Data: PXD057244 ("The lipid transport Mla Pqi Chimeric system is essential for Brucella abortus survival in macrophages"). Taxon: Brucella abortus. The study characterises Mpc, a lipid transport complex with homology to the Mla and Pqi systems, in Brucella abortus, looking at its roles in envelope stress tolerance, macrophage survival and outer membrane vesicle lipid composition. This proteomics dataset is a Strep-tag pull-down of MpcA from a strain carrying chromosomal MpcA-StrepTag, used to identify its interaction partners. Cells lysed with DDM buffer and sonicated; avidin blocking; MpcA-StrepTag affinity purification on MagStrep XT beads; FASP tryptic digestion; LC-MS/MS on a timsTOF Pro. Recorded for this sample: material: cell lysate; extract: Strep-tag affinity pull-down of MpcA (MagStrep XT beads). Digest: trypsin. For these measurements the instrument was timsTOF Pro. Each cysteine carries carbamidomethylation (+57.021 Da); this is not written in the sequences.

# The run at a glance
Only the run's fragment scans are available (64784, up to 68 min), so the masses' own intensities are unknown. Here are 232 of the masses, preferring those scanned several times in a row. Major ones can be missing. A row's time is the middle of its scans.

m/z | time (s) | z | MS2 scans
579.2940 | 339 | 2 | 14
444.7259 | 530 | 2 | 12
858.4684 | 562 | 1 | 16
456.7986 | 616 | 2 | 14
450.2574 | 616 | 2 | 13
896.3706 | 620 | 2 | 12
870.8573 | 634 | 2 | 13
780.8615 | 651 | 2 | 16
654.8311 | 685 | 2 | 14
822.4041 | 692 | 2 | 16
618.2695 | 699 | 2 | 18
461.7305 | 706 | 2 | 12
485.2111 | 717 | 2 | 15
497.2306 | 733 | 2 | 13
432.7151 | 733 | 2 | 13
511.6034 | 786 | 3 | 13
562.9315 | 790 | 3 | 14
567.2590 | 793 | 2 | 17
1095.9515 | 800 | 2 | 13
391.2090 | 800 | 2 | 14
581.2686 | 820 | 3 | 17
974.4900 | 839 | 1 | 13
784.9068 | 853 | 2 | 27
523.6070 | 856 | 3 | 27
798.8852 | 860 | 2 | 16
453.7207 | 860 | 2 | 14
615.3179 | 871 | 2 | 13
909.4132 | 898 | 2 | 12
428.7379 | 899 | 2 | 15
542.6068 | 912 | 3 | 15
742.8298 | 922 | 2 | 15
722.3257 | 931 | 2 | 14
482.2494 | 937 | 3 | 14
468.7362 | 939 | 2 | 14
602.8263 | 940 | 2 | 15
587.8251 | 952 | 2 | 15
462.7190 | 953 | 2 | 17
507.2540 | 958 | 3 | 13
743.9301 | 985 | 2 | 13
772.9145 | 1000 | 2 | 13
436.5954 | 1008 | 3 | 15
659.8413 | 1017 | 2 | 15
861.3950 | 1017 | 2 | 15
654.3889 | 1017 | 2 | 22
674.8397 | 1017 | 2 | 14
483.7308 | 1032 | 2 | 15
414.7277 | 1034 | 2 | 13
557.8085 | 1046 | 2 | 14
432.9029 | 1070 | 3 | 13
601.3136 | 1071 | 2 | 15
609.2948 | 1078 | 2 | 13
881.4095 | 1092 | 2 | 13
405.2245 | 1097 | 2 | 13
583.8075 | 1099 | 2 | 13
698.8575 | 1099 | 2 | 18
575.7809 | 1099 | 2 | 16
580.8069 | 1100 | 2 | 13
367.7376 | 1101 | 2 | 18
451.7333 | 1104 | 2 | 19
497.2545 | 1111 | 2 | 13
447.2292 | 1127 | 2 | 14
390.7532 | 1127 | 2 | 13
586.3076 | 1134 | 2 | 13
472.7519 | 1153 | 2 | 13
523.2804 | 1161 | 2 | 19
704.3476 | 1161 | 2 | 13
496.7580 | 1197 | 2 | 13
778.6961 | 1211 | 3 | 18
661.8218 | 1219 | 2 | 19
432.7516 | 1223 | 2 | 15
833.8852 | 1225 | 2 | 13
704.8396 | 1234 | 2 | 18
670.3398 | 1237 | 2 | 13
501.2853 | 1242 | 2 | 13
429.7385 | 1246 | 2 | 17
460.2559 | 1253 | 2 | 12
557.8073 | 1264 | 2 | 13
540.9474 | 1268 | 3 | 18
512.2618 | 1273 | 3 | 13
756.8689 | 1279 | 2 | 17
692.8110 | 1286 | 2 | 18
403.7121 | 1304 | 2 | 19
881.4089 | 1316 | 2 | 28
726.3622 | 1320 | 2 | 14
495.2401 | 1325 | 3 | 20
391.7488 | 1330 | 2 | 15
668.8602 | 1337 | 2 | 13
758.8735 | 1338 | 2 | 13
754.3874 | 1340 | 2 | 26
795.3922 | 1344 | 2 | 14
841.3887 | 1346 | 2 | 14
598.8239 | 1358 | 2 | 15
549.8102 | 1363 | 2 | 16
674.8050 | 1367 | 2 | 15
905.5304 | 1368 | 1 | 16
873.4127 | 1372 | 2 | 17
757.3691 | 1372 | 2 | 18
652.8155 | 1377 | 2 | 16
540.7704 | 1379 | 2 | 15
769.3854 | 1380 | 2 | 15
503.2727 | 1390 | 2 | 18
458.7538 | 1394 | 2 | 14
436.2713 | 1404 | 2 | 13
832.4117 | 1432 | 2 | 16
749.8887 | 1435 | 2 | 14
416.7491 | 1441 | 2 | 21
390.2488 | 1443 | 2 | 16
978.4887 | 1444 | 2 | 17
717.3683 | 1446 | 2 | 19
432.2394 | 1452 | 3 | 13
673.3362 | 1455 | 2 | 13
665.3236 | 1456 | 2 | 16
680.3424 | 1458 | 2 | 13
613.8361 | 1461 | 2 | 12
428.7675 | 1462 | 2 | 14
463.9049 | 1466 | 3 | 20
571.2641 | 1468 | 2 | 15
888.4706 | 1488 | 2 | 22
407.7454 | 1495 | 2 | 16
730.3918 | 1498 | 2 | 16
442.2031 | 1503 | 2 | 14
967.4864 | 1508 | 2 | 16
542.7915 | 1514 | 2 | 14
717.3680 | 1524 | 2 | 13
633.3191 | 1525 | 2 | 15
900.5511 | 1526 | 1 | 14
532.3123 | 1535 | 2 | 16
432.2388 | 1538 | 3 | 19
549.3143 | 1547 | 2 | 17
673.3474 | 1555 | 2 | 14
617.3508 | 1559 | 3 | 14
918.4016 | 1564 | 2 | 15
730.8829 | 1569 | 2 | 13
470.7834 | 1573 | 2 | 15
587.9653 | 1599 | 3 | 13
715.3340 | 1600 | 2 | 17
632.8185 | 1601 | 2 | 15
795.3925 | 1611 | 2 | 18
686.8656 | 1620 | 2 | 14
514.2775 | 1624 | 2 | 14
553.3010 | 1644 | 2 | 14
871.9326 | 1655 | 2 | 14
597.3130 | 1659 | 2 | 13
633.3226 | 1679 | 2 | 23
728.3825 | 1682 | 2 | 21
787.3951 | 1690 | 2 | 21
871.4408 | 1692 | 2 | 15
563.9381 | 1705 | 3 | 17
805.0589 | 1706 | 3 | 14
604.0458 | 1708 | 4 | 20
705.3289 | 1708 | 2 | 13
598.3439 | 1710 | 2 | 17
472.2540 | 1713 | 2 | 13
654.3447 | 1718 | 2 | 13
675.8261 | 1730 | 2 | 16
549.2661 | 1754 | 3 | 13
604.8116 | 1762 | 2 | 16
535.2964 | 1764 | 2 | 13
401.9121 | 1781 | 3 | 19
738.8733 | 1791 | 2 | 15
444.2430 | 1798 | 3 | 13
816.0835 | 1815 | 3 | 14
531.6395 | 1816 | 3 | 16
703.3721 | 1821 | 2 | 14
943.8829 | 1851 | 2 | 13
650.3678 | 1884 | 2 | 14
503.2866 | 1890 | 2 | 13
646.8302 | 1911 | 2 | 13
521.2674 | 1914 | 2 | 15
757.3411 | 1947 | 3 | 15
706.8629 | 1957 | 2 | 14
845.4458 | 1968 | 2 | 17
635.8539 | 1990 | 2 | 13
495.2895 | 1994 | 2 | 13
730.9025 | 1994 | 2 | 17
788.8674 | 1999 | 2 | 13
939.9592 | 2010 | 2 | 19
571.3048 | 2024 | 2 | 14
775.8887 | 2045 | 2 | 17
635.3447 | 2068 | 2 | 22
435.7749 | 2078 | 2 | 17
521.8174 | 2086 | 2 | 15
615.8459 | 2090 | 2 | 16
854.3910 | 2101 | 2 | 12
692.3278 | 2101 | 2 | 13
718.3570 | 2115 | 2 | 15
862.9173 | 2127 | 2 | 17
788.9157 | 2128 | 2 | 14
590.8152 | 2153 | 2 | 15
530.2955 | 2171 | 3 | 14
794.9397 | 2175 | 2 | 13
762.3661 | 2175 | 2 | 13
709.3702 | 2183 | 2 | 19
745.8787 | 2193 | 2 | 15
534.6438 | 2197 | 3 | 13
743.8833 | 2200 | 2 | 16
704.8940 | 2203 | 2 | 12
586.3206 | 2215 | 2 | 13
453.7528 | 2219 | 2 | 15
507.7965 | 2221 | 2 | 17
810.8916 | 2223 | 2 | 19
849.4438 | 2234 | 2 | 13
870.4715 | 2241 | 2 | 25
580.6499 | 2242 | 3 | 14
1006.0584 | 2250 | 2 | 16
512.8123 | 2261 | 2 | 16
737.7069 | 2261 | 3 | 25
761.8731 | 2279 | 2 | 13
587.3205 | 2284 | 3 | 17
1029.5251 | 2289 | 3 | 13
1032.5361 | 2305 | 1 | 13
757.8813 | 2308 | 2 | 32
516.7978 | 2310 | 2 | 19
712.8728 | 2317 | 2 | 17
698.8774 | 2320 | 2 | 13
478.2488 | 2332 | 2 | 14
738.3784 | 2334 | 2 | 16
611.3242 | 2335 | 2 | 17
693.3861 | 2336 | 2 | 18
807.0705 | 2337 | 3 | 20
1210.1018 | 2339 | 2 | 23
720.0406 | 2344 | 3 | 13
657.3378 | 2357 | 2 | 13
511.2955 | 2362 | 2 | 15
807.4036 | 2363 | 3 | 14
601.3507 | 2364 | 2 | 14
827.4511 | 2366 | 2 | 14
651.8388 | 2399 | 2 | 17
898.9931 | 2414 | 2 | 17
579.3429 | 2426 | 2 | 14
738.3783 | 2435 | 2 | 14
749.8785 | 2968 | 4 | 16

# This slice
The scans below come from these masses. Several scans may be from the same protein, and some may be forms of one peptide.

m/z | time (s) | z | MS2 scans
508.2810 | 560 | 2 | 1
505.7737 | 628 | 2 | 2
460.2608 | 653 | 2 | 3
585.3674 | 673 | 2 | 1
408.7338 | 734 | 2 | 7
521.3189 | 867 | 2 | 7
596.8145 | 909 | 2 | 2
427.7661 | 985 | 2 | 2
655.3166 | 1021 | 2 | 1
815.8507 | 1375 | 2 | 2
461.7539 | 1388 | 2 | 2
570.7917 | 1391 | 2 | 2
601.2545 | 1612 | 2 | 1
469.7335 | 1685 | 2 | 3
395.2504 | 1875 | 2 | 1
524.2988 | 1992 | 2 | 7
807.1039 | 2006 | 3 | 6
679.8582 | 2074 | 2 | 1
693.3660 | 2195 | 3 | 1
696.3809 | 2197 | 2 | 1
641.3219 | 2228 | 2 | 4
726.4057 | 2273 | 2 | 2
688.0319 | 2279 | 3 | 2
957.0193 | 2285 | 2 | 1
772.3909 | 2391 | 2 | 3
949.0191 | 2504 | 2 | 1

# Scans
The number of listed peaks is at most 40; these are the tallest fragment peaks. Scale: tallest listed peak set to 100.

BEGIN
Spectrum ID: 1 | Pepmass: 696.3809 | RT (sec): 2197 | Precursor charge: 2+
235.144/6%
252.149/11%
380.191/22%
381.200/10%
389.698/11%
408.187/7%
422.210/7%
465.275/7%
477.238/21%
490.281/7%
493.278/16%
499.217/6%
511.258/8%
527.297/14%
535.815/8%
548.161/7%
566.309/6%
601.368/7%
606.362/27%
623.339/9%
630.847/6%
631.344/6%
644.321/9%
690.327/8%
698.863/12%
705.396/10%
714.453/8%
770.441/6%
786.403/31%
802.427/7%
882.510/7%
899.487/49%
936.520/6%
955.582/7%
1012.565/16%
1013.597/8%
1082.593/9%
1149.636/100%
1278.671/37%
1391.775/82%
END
Call: IEHLLYLAEYK (0.99)
Protein: Glutamine-dependent NAD(+) synthetase (nadE, Q57DB4)
Ion assignments:
- 380.191: b3
- 477.238: internal YLAE
- 493.278: b4
- 527.297: internal HLLY
- 566.309: y9-H2O++
- 606.362: b5
- 623.339: y5
- 786.403: y6
- 882.510: b7
- 899.487: y7
- 1012.565: y8
- 1082.593: b9
- 1149.636: y9
- 1278.671: y10

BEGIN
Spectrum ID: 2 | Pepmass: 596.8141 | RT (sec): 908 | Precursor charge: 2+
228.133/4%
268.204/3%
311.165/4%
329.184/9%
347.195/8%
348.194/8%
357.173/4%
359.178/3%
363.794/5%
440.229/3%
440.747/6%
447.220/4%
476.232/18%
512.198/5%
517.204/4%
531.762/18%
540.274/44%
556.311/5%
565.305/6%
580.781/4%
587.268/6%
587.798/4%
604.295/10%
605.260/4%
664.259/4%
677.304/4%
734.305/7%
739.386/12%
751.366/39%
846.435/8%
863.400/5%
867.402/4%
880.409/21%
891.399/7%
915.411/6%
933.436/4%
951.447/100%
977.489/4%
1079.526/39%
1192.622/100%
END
Call: LGDATEM[Oxidation]KRR (0.30)
Protein: Putative peptide import ATP-binding protein BruAb2_0796 (BruAb2_0796, Q577J5), if the peptide is right
Ion assignments:
- 329.184: a4
- 357.173: b4
- 531.762: y9-NH3++
- 540.274: y9++
- 587.268: b6
- 587.798: precursor-H2O++
- 734.305: b7
- 1079.526: y9

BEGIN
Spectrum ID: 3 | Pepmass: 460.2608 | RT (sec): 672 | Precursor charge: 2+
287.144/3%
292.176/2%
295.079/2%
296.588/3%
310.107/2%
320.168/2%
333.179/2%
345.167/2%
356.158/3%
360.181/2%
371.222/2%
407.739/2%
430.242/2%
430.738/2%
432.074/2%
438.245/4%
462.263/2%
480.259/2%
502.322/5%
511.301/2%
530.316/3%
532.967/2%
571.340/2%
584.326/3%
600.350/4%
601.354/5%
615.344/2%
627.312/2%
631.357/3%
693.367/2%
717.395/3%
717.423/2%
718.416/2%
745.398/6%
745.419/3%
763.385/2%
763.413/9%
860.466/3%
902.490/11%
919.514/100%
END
Call: RYPITNR (0.90)
Protein: Glutamine-dependent NAD(+) synthetase (nadE, Q57DB4)
Ion assignments:
- 292.176: a2
- 320.168: b2
- 530.316: b4
- 600.350: y5
- 631.357: b5
- 745.398: b6
- 763.413: y6
- 919.514: precursor

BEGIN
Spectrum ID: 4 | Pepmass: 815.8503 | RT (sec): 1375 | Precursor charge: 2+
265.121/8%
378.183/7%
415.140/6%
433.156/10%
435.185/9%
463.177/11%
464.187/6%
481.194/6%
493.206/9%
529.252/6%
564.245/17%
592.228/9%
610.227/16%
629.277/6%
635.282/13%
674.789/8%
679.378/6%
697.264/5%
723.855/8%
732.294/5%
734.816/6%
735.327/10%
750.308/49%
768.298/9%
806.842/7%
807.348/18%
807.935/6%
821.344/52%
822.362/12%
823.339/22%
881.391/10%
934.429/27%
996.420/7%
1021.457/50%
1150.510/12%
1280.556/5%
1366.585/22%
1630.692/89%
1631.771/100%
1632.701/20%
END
Call: YTSEESLADAADCAK (0.99)
Protein: Glutamine-dependent NAD(+) synthetase (nadE, Q57DB4)
Ion assignments:
- 265.121: b2
- 378.183: y3
- 433.156: internal SEES
- 463.177: b4-H2O
- 481.194: b4
- 493.206: y4
- 564.245: y5
- 592.228: b5-H2O
- 610.227: b5
- 635.282: y6
- 674.789: y13-H2O++
- 697.264: b6
- 732.294: y7-H2O
- 750.308: y7
- 806.842: precursor-H2O++
- 807.348: precursor-NH3++
- 821.344: y8
- 881.391: b8
- 934.429: y9
- 996.420: b9
- 1021.457: y10
- 1150.510: y11
- 1366.585: y13
- 1630.692: precursor

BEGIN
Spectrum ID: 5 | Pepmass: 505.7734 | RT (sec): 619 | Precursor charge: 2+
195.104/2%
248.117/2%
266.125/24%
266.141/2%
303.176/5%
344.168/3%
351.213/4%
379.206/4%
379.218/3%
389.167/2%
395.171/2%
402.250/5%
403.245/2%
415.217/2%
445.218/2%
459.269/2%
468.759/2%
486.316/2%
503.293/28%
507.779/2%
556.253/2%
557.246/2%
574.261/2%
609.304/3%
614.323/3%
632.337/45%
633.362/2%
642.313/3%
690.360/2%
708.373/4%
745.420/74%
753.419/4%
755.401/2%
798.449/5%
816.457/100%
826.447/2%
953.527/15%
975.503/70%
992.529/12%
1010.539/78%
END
Call: GHALETVQR (0.99)
Protein: Glutamine-dependent NAD(+) synthetase (nadE, Q57DB4)
Ion assignments:
- 248.117: b3-H2O
- 266.125: b3
- 303.176: y2
- 351.213: a4
- 379.206: b4
- 402.250: y3
- 415.217: internal ALET
- 503.293: y4
- 609.304: b6
- 614.323: y5-H2O
- 632.337: y5
- 690.360: b7-H2O
- 708.373: b7
- 745.420: y6
- 798.449: y7-H2O
- 816.457: y7
- 953.527: y8
- 1010.539: precursor

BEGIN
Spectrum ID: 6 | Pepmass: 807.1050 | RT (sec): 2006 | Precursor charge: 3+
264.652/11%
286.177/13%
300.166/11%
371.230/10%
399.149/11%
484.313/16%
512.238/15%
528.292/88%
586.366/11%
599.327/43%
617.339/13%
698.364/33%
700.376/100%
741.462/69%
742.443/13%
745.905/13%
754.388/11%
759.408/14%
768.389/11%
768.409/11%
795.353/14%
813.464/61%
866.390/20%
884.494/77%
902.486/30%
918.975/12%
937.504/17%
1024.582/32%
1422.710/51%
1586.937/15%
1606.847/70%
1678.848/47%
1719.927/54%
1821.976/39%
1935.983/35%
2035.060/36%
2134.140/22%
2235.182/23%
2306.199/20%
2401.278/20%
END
Call: LATVVTRPGEPEGDIAITAPQAGR (0.99)
Protein: Succinylglutamate desuccinylase/Aspartoacylase catalytic domain-containing protein (BruAb1_0312, Q57F72)
Ion assignments:
- 264.652: y5++
- 286.177: b3
- 300.166: y6++
- 371.230: b7++
- 399.149: internal PEGD
- 484.313: b5
- 512.238: internal PEGDI
- 528.292: y5
- 599.327: y6
- 617.339: b12-NH3++
- 698.364: y14++
- 700.376: y7
- 741.462: b7
- 759.408: b15-H2O++
- 768.409: b15++
- 813.464: y8
- 884.494: y9
- 902.486: b18-NH3++
- 937.504: b19-H2O++
- 1024.582: b10
- 1422.710: b14
- 1606.847: b16
- 1678.848: y17
- 1719.927: b17
- 1935.983: y19
- 2035.060: y20
- 2134.140: y21
- 2235.182: y22
- 2306.199: y23

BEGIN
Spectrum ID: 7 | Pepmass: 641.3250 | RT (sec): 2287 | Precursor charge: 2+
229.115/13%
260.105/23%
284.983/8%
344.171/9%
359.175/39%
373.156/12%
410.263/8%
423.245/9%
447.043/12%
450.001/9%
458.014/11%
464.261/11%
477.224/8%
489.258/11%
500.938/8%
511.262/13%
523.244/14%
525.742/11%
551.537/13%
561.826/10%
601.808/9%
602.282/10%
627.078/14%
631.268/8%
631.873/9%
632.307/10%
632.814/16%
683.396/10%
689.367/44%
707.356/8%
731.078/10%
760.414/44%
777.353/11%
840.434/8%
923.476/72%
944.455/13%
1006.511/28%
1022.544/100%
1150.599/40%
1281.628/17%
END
Call: MQVYALSQWR (0.99)
Protein: Glutamine-dependent NAD(+) synthetase (nadE, Q57DB4)
Ion assignments:
- 260.105: b2
- 344.171: y2-NH3
- 359.175: b3
- 489.258: y3
- 632.814: precursor-NH3++
- 689.367: y5
- 760.414: y6
- 923.476: y7
- 1022.544: y8
- 1150.599: y9

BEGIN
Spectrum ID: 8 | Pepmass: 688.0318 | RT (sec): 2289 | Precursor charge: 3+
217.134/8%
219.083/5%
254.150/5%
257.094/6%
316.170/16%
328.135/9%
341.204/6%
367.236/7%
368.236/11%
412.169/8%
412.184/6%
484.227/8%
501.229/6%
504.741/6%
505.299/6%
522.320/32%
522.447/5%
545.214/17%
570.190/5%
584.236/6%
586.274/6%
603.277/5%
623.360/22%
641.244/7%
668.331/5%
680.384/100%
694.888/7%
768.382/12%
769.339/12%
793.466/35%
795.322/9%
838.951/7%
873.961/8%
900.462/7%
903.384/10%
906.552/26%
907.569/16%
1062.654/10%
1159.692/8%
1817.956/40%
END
Call: MLAADTADGGPGVIIGTPLHR (0.99)
Protein: Glutamine-dependent NAD(+) synthetase (nadE, Q57DB4)
Ion assignments:
- 217.134: a2
- 254.150: internal PGV
- 316.170: b3
- 367.236: internal PGVI
- 484.227: b5-H2O
- 522.320: y4
- 603.277: b6
- 623.360: y5
- 680.384: y6
- 694.888: y14++
- 793.466: y7
- 873.961: y18++
- 900.462: y19-H2O++
- 903.384: b10
- 906.552: y8
- 1062.654: y10
- 1159.692: y11
- 1817.956: y19

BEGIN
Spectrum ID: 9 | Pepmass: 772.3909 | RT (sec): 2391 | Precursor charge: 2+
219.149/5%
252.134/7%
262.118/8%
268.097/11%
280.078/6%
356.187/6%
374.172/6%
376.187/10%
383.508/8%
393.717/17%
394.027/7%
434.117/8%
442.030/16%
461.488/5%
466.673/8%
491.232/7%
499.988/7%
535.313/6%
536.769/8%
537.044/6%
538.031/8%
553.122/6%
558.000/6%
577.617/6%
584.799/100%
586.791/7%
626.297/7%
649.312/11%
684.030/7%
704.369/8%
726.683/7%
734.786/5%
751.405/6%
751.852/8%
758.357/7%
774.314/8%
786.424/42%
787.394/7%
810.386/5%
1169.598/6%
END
Call: VFEPGPMPGPVNFR (0.60)
Protein: Glutamine-dependent NAD(+) synthetase (nadE, Q57DB4), if the peptide is right
Ion assignments:
- 219.149: a2
- 252.134: internal PGP
- 262.118: internal NF
- 374.172: internal FEP
- 376.187: b3
- 393.717: y7++
- 584.799: y11++
- 758.357: b7
- 786.424: y7

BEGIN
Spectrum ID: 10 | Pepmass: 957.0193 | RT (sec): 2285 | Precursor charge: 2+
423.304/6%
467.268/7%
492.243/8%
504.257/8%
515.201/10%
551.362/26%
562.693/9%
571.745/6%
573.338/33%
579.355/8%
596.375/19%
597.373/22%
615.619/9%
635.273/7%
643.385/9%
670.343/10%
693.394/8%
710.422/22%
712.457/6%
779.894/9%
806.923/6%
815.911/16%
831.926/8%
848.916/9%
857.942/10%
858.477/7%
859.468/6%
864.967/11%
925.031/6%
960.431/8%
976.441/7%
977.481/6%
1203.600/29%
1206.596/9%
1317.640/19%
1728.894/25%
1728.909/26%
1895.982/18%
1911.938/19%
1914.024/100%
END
Call: IAVAQLNPTM[Oxidation]GDIAGNLAK (0.90)
Protein: Glutamine-dependent NAD(+) synthetase (nadE, Q57DB4)
Ion assignments:
- 573.338: y6
- 579.355: b6-NH3
- 596.375: b6
- 693.394: b7-NH3
- 710.422: b7
- 779.894: y15++
- 858.477: y9
- 864.967: y17++
- 1203.600: y12
- 1317.640: y13
- 1728.894: y17

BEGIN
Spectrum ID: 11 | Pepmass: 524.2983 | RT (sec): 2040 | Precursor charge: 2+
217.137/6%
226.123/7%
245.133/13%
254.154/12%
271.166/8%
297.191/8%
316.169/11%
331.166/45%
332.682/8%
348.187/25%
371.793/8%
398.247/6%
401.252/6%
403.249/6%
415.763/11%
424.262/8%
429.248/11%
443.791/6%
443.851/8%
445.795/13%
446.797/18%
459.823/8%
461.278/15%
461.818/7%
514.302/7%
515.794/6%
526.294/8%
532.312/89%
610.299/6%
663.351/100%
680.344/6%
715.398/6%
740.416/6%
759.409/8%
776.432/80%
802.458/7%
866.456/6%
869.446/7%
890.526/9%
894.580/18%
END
Call: GTILMAISNK (0.99)
Protein: Glutamine-dependent NAD(+) synthetase (nadE, Q57DB4)
Ion assignments:
- 217.137: internal LM-CO
- 245.133: internal LM
- 254.154: b3-H2O
- 316.169: internal LMA
- 331.166: y3-NH3
- 348.187: y3
- 461.278: y4
- 514.302: y5-H2O
- 515.794: precursor-NH3++
- 532.312: y5
- 663.351: y6
- 759.409: y7-NH3
- 776.432: y7

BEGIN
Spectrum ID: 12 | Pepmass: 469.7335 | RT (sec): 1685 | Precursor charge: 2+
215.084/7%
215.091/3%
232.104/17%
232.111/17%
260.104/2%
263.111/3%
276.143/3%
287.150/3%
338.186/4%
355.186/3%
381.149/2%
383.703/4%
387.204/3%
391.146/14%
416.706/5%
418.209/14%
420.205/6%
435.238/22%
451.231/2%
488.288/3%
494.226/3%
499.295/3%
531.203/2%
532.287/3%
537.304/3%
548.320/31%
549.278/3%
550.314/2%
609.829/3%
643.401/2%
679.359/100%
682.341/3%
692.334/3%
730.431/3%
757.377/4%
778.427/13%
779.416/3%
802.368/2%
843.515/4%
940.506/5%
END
Call: CVMLPYR (0.99)
Protein: Glutamine-dependent NAD(+) synthetase (nadE, Q57DB4)
Ion assignments:
- 232.111: a2
- 260.104: b2
- 338.186: y2
- 391.146: b3
- 418.209: y3-NH3
- 435.238: y3
- 548.320: y4
- 679.359: y5
- 778.427: y6

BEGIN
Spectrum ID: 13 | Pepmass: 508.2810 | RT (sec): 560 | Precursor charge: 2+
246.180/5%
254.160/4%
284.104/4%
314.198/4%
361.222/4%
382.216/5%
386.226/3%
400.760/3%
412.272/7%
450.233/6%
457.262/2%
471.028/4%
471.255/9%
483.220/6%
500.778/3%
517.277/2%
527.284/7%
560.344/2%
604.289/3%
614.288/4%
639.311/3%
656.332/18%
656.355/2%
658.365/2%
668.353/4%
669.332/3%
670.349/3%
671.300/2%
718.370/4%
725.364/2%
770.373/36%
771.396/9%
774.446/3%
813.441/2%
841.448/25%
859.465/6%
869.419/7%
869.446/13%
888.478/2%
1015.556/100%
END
Call: GVVRDENVK (0.99)
Protein: Succinylglutamate desuccinylase/Aspartoacylase catalytic domain-containing protein (BruAb1_0312, Q57F72)
Ion assignments:
- 246.180: y2
- 412.272: b4
- 471.255: y4-H2O
- 527.284: b5
- 604.289: y5
- 639.311: b6-NH3
- 656.332: b6
- 770.373: b7
- 841.448: y7-H2O
- 859.465: y7
- 869.446: b8

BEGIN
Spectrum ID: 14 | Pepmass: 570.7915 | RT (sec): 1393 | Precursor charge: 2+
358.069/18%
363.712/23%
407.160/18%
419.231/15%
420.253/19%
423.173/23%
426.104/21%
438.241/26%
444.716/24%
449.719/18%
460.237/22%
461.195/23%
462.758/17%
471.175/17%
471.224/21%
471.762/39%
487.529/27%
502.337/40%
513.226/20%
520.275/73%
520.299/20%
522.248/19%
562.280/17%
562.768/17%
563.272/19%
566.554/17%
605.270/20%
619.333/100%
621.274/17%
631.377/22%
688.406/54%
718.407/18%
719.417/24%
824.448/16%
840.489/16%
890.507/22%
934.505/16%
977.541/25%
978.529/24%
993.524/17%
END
Call: FGSMVVTTGNK (0.90)
Protein: Glutamine-dependent NAD(+) synthetase (nadE, Q57DB4)
Ion assignments:
- 419.231: y4
- 423.173: b4
- 460.237: y9-NH3++
- 520.275: y5
- 522.248: b5
- 562.280: precursor-NH3++
- 619.333: y6
- 718.407: y7
- 993.524: y10

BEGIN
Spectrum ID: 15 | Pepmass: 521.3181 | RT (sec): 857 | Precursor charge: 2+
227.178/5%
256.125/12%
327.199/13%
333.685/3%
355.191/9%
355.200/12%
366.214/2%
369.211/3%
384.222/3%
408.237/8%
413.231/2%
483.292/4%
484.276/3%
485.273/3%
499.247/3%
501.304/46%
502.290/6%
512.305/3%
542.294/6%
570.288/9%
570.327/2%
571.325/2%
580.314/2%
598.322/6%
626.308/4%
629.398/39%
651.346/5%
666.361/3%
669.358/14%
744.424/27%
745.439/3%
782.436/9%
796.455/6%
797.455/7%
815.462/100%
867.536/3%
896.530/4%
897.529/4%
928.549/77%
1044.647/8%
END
Call: LLADKPSAVK (0.99)
Protein: Succinylglutamate desuccinylase/Aspartoacylase catalytic domain-containing protein (BruAb1_0312, Q57F72)
Ion assignments:
- 227.178: b2
- 355.200: internal PSAV
- 384.222: internal KPSA
- 408.237: y8++
- 483.292: y5-H2O
- 484.276: y5-NH3
- 501.304: y5
- 629.398: y6
- 744.424: y7
- 796.455: b8
- 797.455: y8-H2O
- 815.462: y8
- 928.549: y9

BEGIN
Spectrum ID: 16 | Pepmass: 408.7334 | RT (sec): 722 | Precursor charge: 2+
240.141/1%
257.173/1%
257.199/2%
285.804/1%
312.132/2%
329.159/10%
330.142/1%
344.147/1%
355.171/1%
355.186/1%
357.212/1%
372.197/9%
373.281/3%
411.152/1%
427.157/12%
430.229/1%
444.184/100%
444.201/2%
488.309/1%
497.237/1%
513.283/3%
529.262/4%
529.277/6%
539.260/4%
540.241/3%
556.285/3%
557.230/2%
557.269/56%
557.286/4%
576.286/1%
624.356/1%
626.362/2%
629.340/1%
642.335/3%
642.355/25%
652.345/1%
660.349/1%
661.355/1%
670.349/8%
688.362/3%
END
Call: RGDDLLK (0.99)
Protein: Succinylglutamate desuccinylase/Aspartoacylase catalytic domain-containing protein (BruAb1_0312, Q57F72)
Ion assignments:
- 312.132: b3-NH3
- 329.159: b3
- 344.147: internal DDL
- 373.281: y3
- 427.157: b4-NH3
- 444.184: b4
- 488.309: y4
- 529.277: a5
- 539.260: b5-H2O
- 540.241: b5-NH3
- 557.269: b5
- 642.355: a6
- 652.345: b6-H2O
- 670.349: b6

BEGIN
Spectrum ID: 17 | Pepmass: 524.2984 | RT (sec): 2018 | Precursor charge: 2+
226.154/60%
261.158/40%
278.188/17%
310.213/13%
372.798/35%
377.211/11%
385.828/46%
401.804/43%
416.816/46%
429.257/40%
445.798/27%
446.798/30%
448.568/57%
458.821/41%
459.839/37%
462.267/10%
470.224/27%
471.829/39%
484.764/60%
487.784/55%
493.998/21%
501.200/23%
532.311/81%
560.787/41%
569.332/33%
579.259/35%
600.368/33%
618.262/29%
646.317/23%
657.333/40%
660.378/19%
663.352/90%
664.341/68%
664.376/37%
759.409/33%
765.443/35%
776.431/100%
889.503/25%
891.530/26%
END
Same precursor as scan 11 and at about the same time. Recurring here: that scan's y5, y6 and y7.
Call: GTILMAISNK (0.99)
Protein: Glutamine-dependent NAD(+) synthetase (nadE, Q57DB4)
Ion assignments:
- 261.158: y2
- 429.257: internal ILMA
- 532.311: y5
- 646.317: y6-NH3
- 663.352: y6
- 759.409: y7-NH3
- 776.431: y7
- 889.503: y8

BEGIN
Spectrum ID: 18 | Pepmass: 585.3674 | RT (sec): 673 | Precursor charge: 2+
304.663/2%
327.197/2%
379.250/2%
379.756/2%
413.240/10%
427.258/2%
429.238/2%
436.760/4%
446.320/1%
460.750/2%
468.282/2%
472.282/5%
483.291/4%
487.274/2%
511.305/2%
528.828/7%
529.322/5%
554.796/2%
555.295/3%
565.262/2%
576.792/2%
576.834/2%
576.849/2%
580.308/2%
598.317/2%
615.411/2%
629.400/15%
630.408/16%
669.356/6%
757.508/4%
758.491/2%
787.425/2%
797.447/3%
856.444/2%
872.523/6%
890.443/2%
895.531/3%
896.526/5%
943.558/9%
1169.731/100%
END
Compared with scan 15, the neutral mass is about 128.10 Da heavier. Moved by the same mass, divided by the ion's charge: scan 15's y5 to 629.400 (y6 here), y6 to 757.508 (y7 here), y7 to 872.523 (y8 here), y8 to 943.558 (y9 here), y8++ to 472.282 (y9++ here).
Call: LLADKPSAVKK (0.99)
Protein: Succinylglutamate desuccinylase/Aspartoacylase catalytic domain-containing protein (BruAb1_0312, Q57F72)
Ion assignments:
- 379.250: y7++
- 413.240: b4
- 436.760: y8++
- 472.282: y9++
- 483.291: internal PSAVK
- 528.828: y10++
- 576.849: precursor-NH3++
- 629.400: y6
- 757.508: y7
- 872.523: y8
- 895.531: b9
- 943.558: y9
- 1169.731: precursor

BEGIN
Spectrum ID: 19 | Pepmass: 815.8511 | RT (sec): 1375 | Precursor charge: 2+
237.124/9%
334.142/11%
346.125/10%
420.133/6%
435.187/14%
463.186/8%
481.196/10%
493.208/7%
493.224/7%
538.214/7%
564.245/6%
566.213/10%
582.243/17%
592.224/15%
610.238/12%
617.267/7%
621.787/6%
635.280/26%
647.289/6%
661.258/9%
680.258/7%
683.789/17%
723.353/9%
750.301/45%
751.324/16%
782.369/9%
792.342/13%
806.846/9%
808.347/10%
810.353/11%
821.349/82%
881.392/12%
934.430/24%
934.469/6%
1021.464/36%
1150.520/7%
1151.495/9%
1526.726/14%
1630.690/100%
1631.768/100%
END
Same precursor as scan 4 and at about the same time. Shared peaks include scan 4's y4, y5, y6, y7, y8, y9, y10 and y11.
Call: YTSEESLADAADCAK (0.99)
Protein: Glutamine-dependent NAD(+) synthetase (nadE, Q57DB4)
Ion assignments:
- 237.124: a2
- 334.142: b3-H2O
- 346.125: internal SEE
- 463.186: b4-H2O
- 481.196: b4
- 493.208: y4
- 564.245: y5
- 582.243: a5
- 592.224: b5-H2O
- 610.238: b5
- 617.267: y6-H2O
- 635.280: y6
- 683.789: y13++
- 750.301: y7
- 792.342: b7-H2O
- 806.846: precursor-H2O++
- 810.353: b7
- 821.349: y8
- 881.392: b8
- 934.430: y9
- 1021.464: y10
- 1150.520: y11
- 1630.690: precursor

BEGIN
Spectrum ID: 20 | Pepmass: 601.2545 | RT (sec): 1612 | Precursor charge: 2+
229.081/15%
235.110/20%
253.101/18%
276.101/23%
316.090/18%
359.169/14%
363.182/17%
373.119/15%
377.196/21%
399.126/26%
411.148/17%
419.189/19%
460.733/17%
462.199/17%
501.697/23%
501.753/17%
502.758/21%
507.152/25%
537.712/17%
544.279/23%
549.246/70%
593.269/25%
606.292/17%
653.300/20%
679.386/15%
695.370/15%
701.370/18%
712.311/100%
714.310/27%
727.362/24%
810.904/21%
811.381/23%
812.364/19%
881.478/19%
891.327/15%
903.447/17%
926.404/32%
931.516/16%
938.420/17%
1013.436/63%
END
Call: GMSDVYADMGR (0.99)
Protein: Succinylglutamate desuccinylase/Aspartoacylase catalytic domain-containing protein (BruAb1_0312, Q57F72)
Ion assignments:
- 276.101: b3
- 363.182: y3
- 373.119: b4-H2O
- 549.246: y5
- 712.311: y6
- 811.381: y7
- 926.404: y8
- 1013.436: y9

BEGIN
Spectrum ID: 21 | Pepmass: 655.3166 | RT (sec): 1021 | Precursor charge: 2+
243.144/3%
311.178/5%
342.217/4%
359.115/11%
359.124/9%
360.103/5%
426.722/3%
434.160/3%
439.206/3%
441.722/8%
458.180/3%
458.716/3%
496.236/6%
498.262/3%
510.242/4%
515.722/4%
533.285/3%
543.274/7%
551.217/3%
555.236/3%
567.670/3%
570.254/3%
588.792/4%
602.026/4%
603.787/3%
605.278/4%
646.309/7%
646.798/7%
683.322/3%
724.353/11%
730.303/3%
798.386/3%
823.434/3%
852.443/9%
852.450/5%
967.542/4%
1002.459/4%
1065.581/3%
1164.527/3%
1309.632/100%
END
Call: DENVKLDGEYK (0.99)
Protein: Succinylglutamate desuccinylase/Aspartoacylase catalytic domain-containing protein (BruAb1_0312, Q57F72)
Ion assignments:
- 359.115: b3
- 426.722: y7++
- 439.206: y3
- 458.180: b4
- 496.236: y4
- 533.285: y9++
- 588.792: y10-H2O++
- 646.309: precursor-H2O++
- 646.798: precursor-NH3++
- 724.353: y6
- 852.443: y7

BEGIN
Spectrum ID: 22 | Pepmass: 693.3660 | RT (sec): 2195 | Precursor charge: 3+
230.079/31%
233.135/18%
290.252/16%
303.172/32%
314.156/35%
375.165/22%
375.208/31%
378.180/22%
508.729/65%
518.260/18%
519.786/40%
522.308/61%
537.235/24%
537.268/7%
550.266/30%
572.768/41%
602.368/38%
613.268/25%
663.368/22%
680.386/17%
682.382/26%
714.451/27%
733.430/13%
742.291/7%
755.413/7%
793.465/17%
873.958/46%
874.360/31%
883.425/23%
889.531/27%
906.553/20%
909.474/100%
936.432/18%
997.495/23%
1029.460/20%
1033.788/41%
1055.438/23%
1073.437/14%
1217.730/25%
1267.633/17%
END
Relative to scan 8, the neutral mass is about 16.00 Da heavier. The peaks in common include that scan's y4, y6, y7, y8 and y18++.
Call: M[Oxidation]LAADTADGGPGVIIGTPLHR (0.90)
Protein: Glutamine-dependent NAD(+) synthetase (nadE, Q57DB4)
Ion assignments:
- 233.135: a2
- 314.156: b3-H2O
- 522.308: y4
- 663.368: y6-NH3
- 680.386: y6
- 793.465: y7
- 873.958: y18++
- 889.531: y8-NH3
- 906.553: y8
- 909.474: y19++
- 1055.438: b12-H2O
- 1073.437: b12

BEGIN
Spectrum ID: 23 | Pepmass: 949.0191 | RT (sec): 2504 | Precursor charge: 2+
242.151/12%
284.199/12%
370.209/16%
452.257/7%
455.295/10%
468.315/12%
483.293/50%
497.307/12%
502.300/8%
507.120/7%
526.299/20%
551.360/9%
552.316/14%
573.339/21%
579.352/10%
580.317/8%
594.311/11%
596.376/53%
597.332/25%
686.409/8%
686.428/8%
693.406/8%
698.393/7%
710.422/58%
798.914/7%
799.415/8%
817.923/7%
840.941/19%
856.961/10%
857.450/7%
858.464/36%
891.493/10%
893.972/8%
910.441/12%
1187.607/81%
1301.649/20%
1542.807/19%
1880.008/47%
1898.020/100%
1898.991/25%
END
Compared with scan 10, the neutral mass is about 16.00 Da lighter. Shared peaks include scan 10's b6, b7, y6 and y9. Moved by the same mass, divided by the ion's charge: that scan's y12 to 1187.607, y13 to 1301.649, y17++ to 856.961.
Call: IAVAQLNPTMGDIAGNLAK (0.99)
Protein: Glutamine-dependent NAD(+) synthetase (nadE, Q57DB4)
Ion assignments:
- 242.151: internal QL
- 284.199: b3
- 370.209: internal AVAQ
- 483.293: b5
- 502.300: y5
- 573.339: y6
- 579.352: b6-NH3
- 594.311: y12++
- 596.376: b6
- 686.428: y7
- 693.406: b7-NH3
- 710.422: b7
- 798.914: y16-NH3++
- 799.415: y16-NH3++ M+1
- 856.961: y17++
- 858.464: y9
- 891.493: b9-NH3
- 1187.607: y12
- 1301.649: y13
- 1542.807: y15

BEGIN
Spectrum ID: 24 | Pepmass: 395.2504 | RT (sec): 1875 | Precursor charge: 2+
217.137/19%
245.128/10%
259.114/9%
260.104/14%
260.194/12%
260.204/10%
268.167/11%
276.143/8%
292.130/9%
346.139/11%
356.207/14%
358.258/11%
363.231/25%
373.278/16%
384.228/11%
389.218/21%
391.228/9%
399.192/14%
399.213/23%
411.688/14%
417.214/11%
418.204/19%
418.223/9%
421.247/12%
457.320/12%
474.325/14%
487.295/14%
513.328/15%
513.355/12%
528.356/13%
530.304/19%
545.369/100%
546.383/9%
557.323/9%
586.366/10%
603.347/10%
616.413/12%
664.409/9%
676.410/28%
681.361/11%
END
Call: LMATLLK (0.99)
Protein: Succinylglutamate desuccinylase/Aspartoacylase catalytic domain-containing protein (BruAb1_0312, Q57F72)
Ion assignments:
- 217.137: a2
- 245.128: b2
- 260.194: y2
- 373.278: y3
- 389.218: a4
- 399.213: b4-H2O
- 417.214: b4
- 474.325: y4
- 530.304: b5
- 545.369: y5
- 676.410: y6

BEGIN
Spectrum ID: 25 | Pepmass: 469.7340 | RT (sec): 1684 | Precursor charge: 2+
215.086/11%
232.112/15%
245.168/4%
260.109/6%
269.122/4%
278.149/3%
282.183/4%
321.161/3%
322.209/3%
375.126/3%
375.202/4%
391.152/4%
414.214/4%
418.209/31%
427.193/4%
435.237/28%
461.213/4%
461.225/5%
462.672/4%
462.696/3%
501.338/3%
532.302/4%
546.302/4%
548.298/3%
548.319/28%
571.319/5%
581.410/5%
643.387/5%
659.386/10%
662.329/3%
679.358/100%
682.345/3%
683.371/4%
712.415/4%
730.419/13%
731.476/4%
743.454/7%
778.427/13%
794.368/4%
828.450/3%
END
Same precursor as scan 12 and at about the same time. Recurring here: scan 12's b2, b3, y3, y4, y5 and y6.
Call: CVMLPYR (0.99)
Protein: Glutamine-dependent NAD(+) synthetase (nadE, Q57DB4)
Ion assignments:
- 232.112: a2
- 260.109: b2
- 321.161: y2-NH3
- 391.152: b3
- 418.209: y3-NH3
- 435.237: y3
- 461.225: precursor-NH3++
- 548.319: y4
- 662.329: y5-NH3
- 679.358: y5
- 778.427: y6

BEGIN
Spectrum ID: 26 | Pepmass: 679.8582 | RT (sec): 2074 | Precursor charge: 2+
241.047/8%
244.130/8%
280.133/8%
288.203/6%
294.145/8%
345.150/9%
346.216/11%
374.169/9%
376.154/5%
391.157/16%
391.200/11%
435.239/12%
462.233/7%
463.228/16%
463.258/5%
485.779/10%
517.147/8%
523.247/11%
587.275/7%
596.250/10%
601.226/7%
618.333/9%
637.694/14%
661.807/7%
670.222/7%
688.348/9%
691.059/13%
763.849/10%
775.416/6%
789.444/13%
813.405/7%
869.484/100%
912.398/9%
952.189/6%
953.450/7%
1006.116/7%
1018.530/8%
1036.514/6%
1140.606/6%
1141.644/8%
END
Call: FAGDVPGNAIELR (0.90)
Protein: Succinylglutamate desuccinylase/Aspartoacylase catalytic domain-containing protein (BruAb1_0312, Q57F72)
Ion assignments:
- 288.203: y2
- 391.157: b4
- 435.239: y8++
- 587.275: b6
- 869.484: y8
- 1140.606: y11

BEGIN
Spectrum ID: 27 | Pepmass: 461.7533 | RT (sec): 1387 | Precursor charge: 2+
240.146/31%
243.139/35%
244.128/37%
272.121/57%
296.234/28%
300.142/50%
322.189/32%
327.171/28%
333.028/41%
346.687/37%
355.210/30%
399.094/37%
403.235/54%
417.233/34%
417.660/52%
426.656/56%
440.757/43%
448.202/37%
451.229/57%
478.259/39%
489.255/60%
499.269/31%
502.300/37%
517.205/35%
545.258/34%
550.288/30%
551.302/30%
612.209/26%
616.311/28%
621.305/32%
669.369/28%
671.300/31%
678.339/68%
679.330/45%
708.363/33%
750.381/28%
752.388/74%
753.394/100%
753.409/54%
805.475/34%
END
Call: AVTTVEFR (0.90)
Protein: Succinylglutamate desuccinylase/Aspartoacylase catalytic domain-containing protein (BruAb1_0312, Q57F72)
Ion assignments:
- 322.189: y2
- 417.233: y7-H2O++
- 451.229: y3
- 550.288: y4
- 752.388: y6

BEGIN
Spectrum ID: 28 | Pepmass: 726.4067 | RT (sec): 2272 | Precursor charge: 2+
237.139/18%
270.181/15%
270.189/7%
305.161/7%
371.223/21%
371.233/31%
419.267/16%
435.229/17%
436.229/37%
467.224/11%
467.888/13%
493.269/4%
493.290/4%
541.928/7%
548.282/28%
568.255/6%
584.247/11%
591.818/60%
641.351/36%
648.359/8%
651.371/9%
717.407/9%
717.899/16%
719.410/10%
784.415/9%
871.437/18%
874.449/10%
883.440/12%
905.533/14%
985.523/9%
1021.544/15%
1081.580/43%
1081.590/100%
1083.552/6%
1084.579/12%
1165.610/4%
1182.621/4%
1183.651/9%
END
Call: GLVTPLSHVEMIR (0.99)
Protein: Succinylglutamate desuccinylase/Aspartoacylase catalytic domain-containing protein (BruAb1_0312, Q57F72)
Ion assignments:
- 270.181: b3
- 371.233: b4
- 436.229: y7++
- 548.282: y4
- 591.818: y10++
- 641.351: y11++
- 717.407: precursor-H2O++
- 717.899: precursor-NH3++
- 784.415: y6
- 871.437: y7
- 1081.580: y9
- 1165.610: y10-NH3
- 1182.621: y10

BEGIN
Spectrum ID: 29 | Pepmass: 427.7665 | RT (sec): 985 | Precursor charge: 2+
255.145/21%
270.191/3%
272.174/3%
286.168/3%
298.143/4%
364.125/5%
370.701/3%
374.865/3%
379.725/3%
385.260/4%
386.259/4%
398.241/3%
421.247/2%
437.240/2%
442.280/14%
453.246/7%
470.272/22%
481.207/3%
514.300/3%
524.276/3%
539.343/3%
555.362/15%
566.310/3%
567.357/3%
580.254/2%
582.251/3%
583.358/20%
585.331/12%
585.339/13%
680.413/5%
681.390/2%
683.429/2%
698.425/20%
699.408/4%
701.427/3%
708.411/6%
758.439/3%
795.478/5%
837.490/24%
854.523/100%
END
Call: RLKANPR (0.90)
Protein: diguanylate cyclase (BruAb2_0614, Q578A9)
Ion assignments:
- 255.145: y2-NH3
- 270.191: b2
- 272.174: y2
- 583.358: b5
- 585.339: y5
- 680.413: b6
- 681.390: y6-NH3
- 698.425: y6
- 854.523: precursor

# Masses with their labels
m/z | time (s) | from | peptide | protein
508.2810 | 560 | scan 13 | GVVRDENVK | Succinylglutamate desuccinylase/Aspartoacylase catalytic domain-containing protein (Q57F72)
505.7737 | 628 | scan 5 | GHALETVQR | nadE
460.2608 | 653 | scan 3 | RYPITNR | nadE
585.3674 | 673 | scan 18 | LLADKPSAVKK | Succinylglutamate desuccinylase/Aspartoacylase catalytic domain-containing protein (Q57F72)
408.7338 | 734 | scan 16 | RGDDLLK | Succinylglutamate desuccinylase/Aspartoacylase catalytic domain-containing protein (Q57F72)
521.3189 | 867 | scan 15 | LLADKPSAVK | Succinylglutamate desuccinylase/Aspartoacylase catalytic domain-containing protein (Q57F72)
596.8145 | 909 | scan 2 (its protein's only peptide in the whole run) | LGDATEM[Oxidation]KRR (only a guess) | BruAb2_0796, if the peptide is right (rests on one peptide)
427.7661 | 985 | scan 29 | RLKANPR | diguanylate cyclase (Q578A9)
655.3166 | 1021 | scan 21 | DENVKLDGEYK | Succinylglutamate desuccinylase/Aspartoacylase catalytic domain-containing protein (Q57F72)
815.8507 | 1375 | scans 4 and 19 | YTSEESLADAADCAK | nadE
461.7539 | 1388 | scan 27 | AVTTVEFR | Succinylglutamate desuccinylase/Aspartoacylase catalytic domain-containing protein (Q57F72)
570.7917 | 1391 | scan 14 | FGSMVVTTGNK | nadE
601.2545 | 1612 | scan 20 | GMSDVYADMGR | Succinylglutamate desuccinylase/Aspartoacylase catalytic domain-containing protein (Q57F72)
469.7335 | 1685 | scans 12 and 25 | CVMLPYR | nadE
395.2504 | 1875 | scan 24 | LMATLLK | Succinylglutamate desuccinylase/Aspartoacylase catalytic domain-containing protein (Q57F72)
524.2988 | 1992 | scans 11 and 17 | GTILMAISNK | nadE
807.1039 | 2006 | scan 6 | LATVVTRPGEPEGDIAITAPQAGR | Succinylglutamate desuccinylase/Aspartoacylase catalytic domain-containing protein (Q57F72)
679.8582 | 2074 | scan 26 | FAGDVPGNAIELR | Succinylglutamate desuccinylase/Aspartoacylase catalytic domain-containing protein (Q57F72)
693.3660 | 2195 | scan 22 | M[Oxidation]LAADTADGGPGVIIGTPLHR | nadE
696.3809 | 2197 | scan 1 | IEHLLYLAEYK | nadE
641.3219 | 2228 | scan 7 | MQVYALSQWR | nadE
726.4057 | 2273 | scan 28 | GLVTPLSHVEMIR | Succinylglutamate desuccinylase/Aspartoacylase catalytic domain-containing protein (Q57F72)
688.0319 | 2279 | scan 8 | MLAADTADGGPGVIIGTPLHR | nadE
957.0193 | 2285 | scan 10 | IAVAQLNPTM[Oxidation]GDIAGNLAK | nadE
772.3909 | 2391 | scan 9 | VFEPGPMPGPVNFR (uncertain) | nadE, if the peptide is right
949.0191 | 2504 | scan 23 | IAVAQLNPTMGDIAGNLAK | nadE

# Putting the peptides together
- Scans 1, 3, 4, 5, 7, 8, 10, 11, 12, 14, 17, 19, 22, 23 and 25: 10 peptides of Glutamine-dependent NAD(+) synthetase (nadE, Q57DB4). These scans cover residues 4-22, 69-89, 314-335, 379-399, 426-435, 501-520 and 540-546 of its 550 residues. Scan 9 may belong here too.
- Scans 6, 13, 15, 16, 18, 20, 21, 24, 26, 27 and 28: 11 peptides of Succinylglutamate desuccinylase/Aspartoacylase catalytic domain-containing protein (BruAb1_0312, Q57F72). These scans cover residues 8-20, 130-136, 212-230, 244-271, 294-317 and 329-346 of its 353 residues.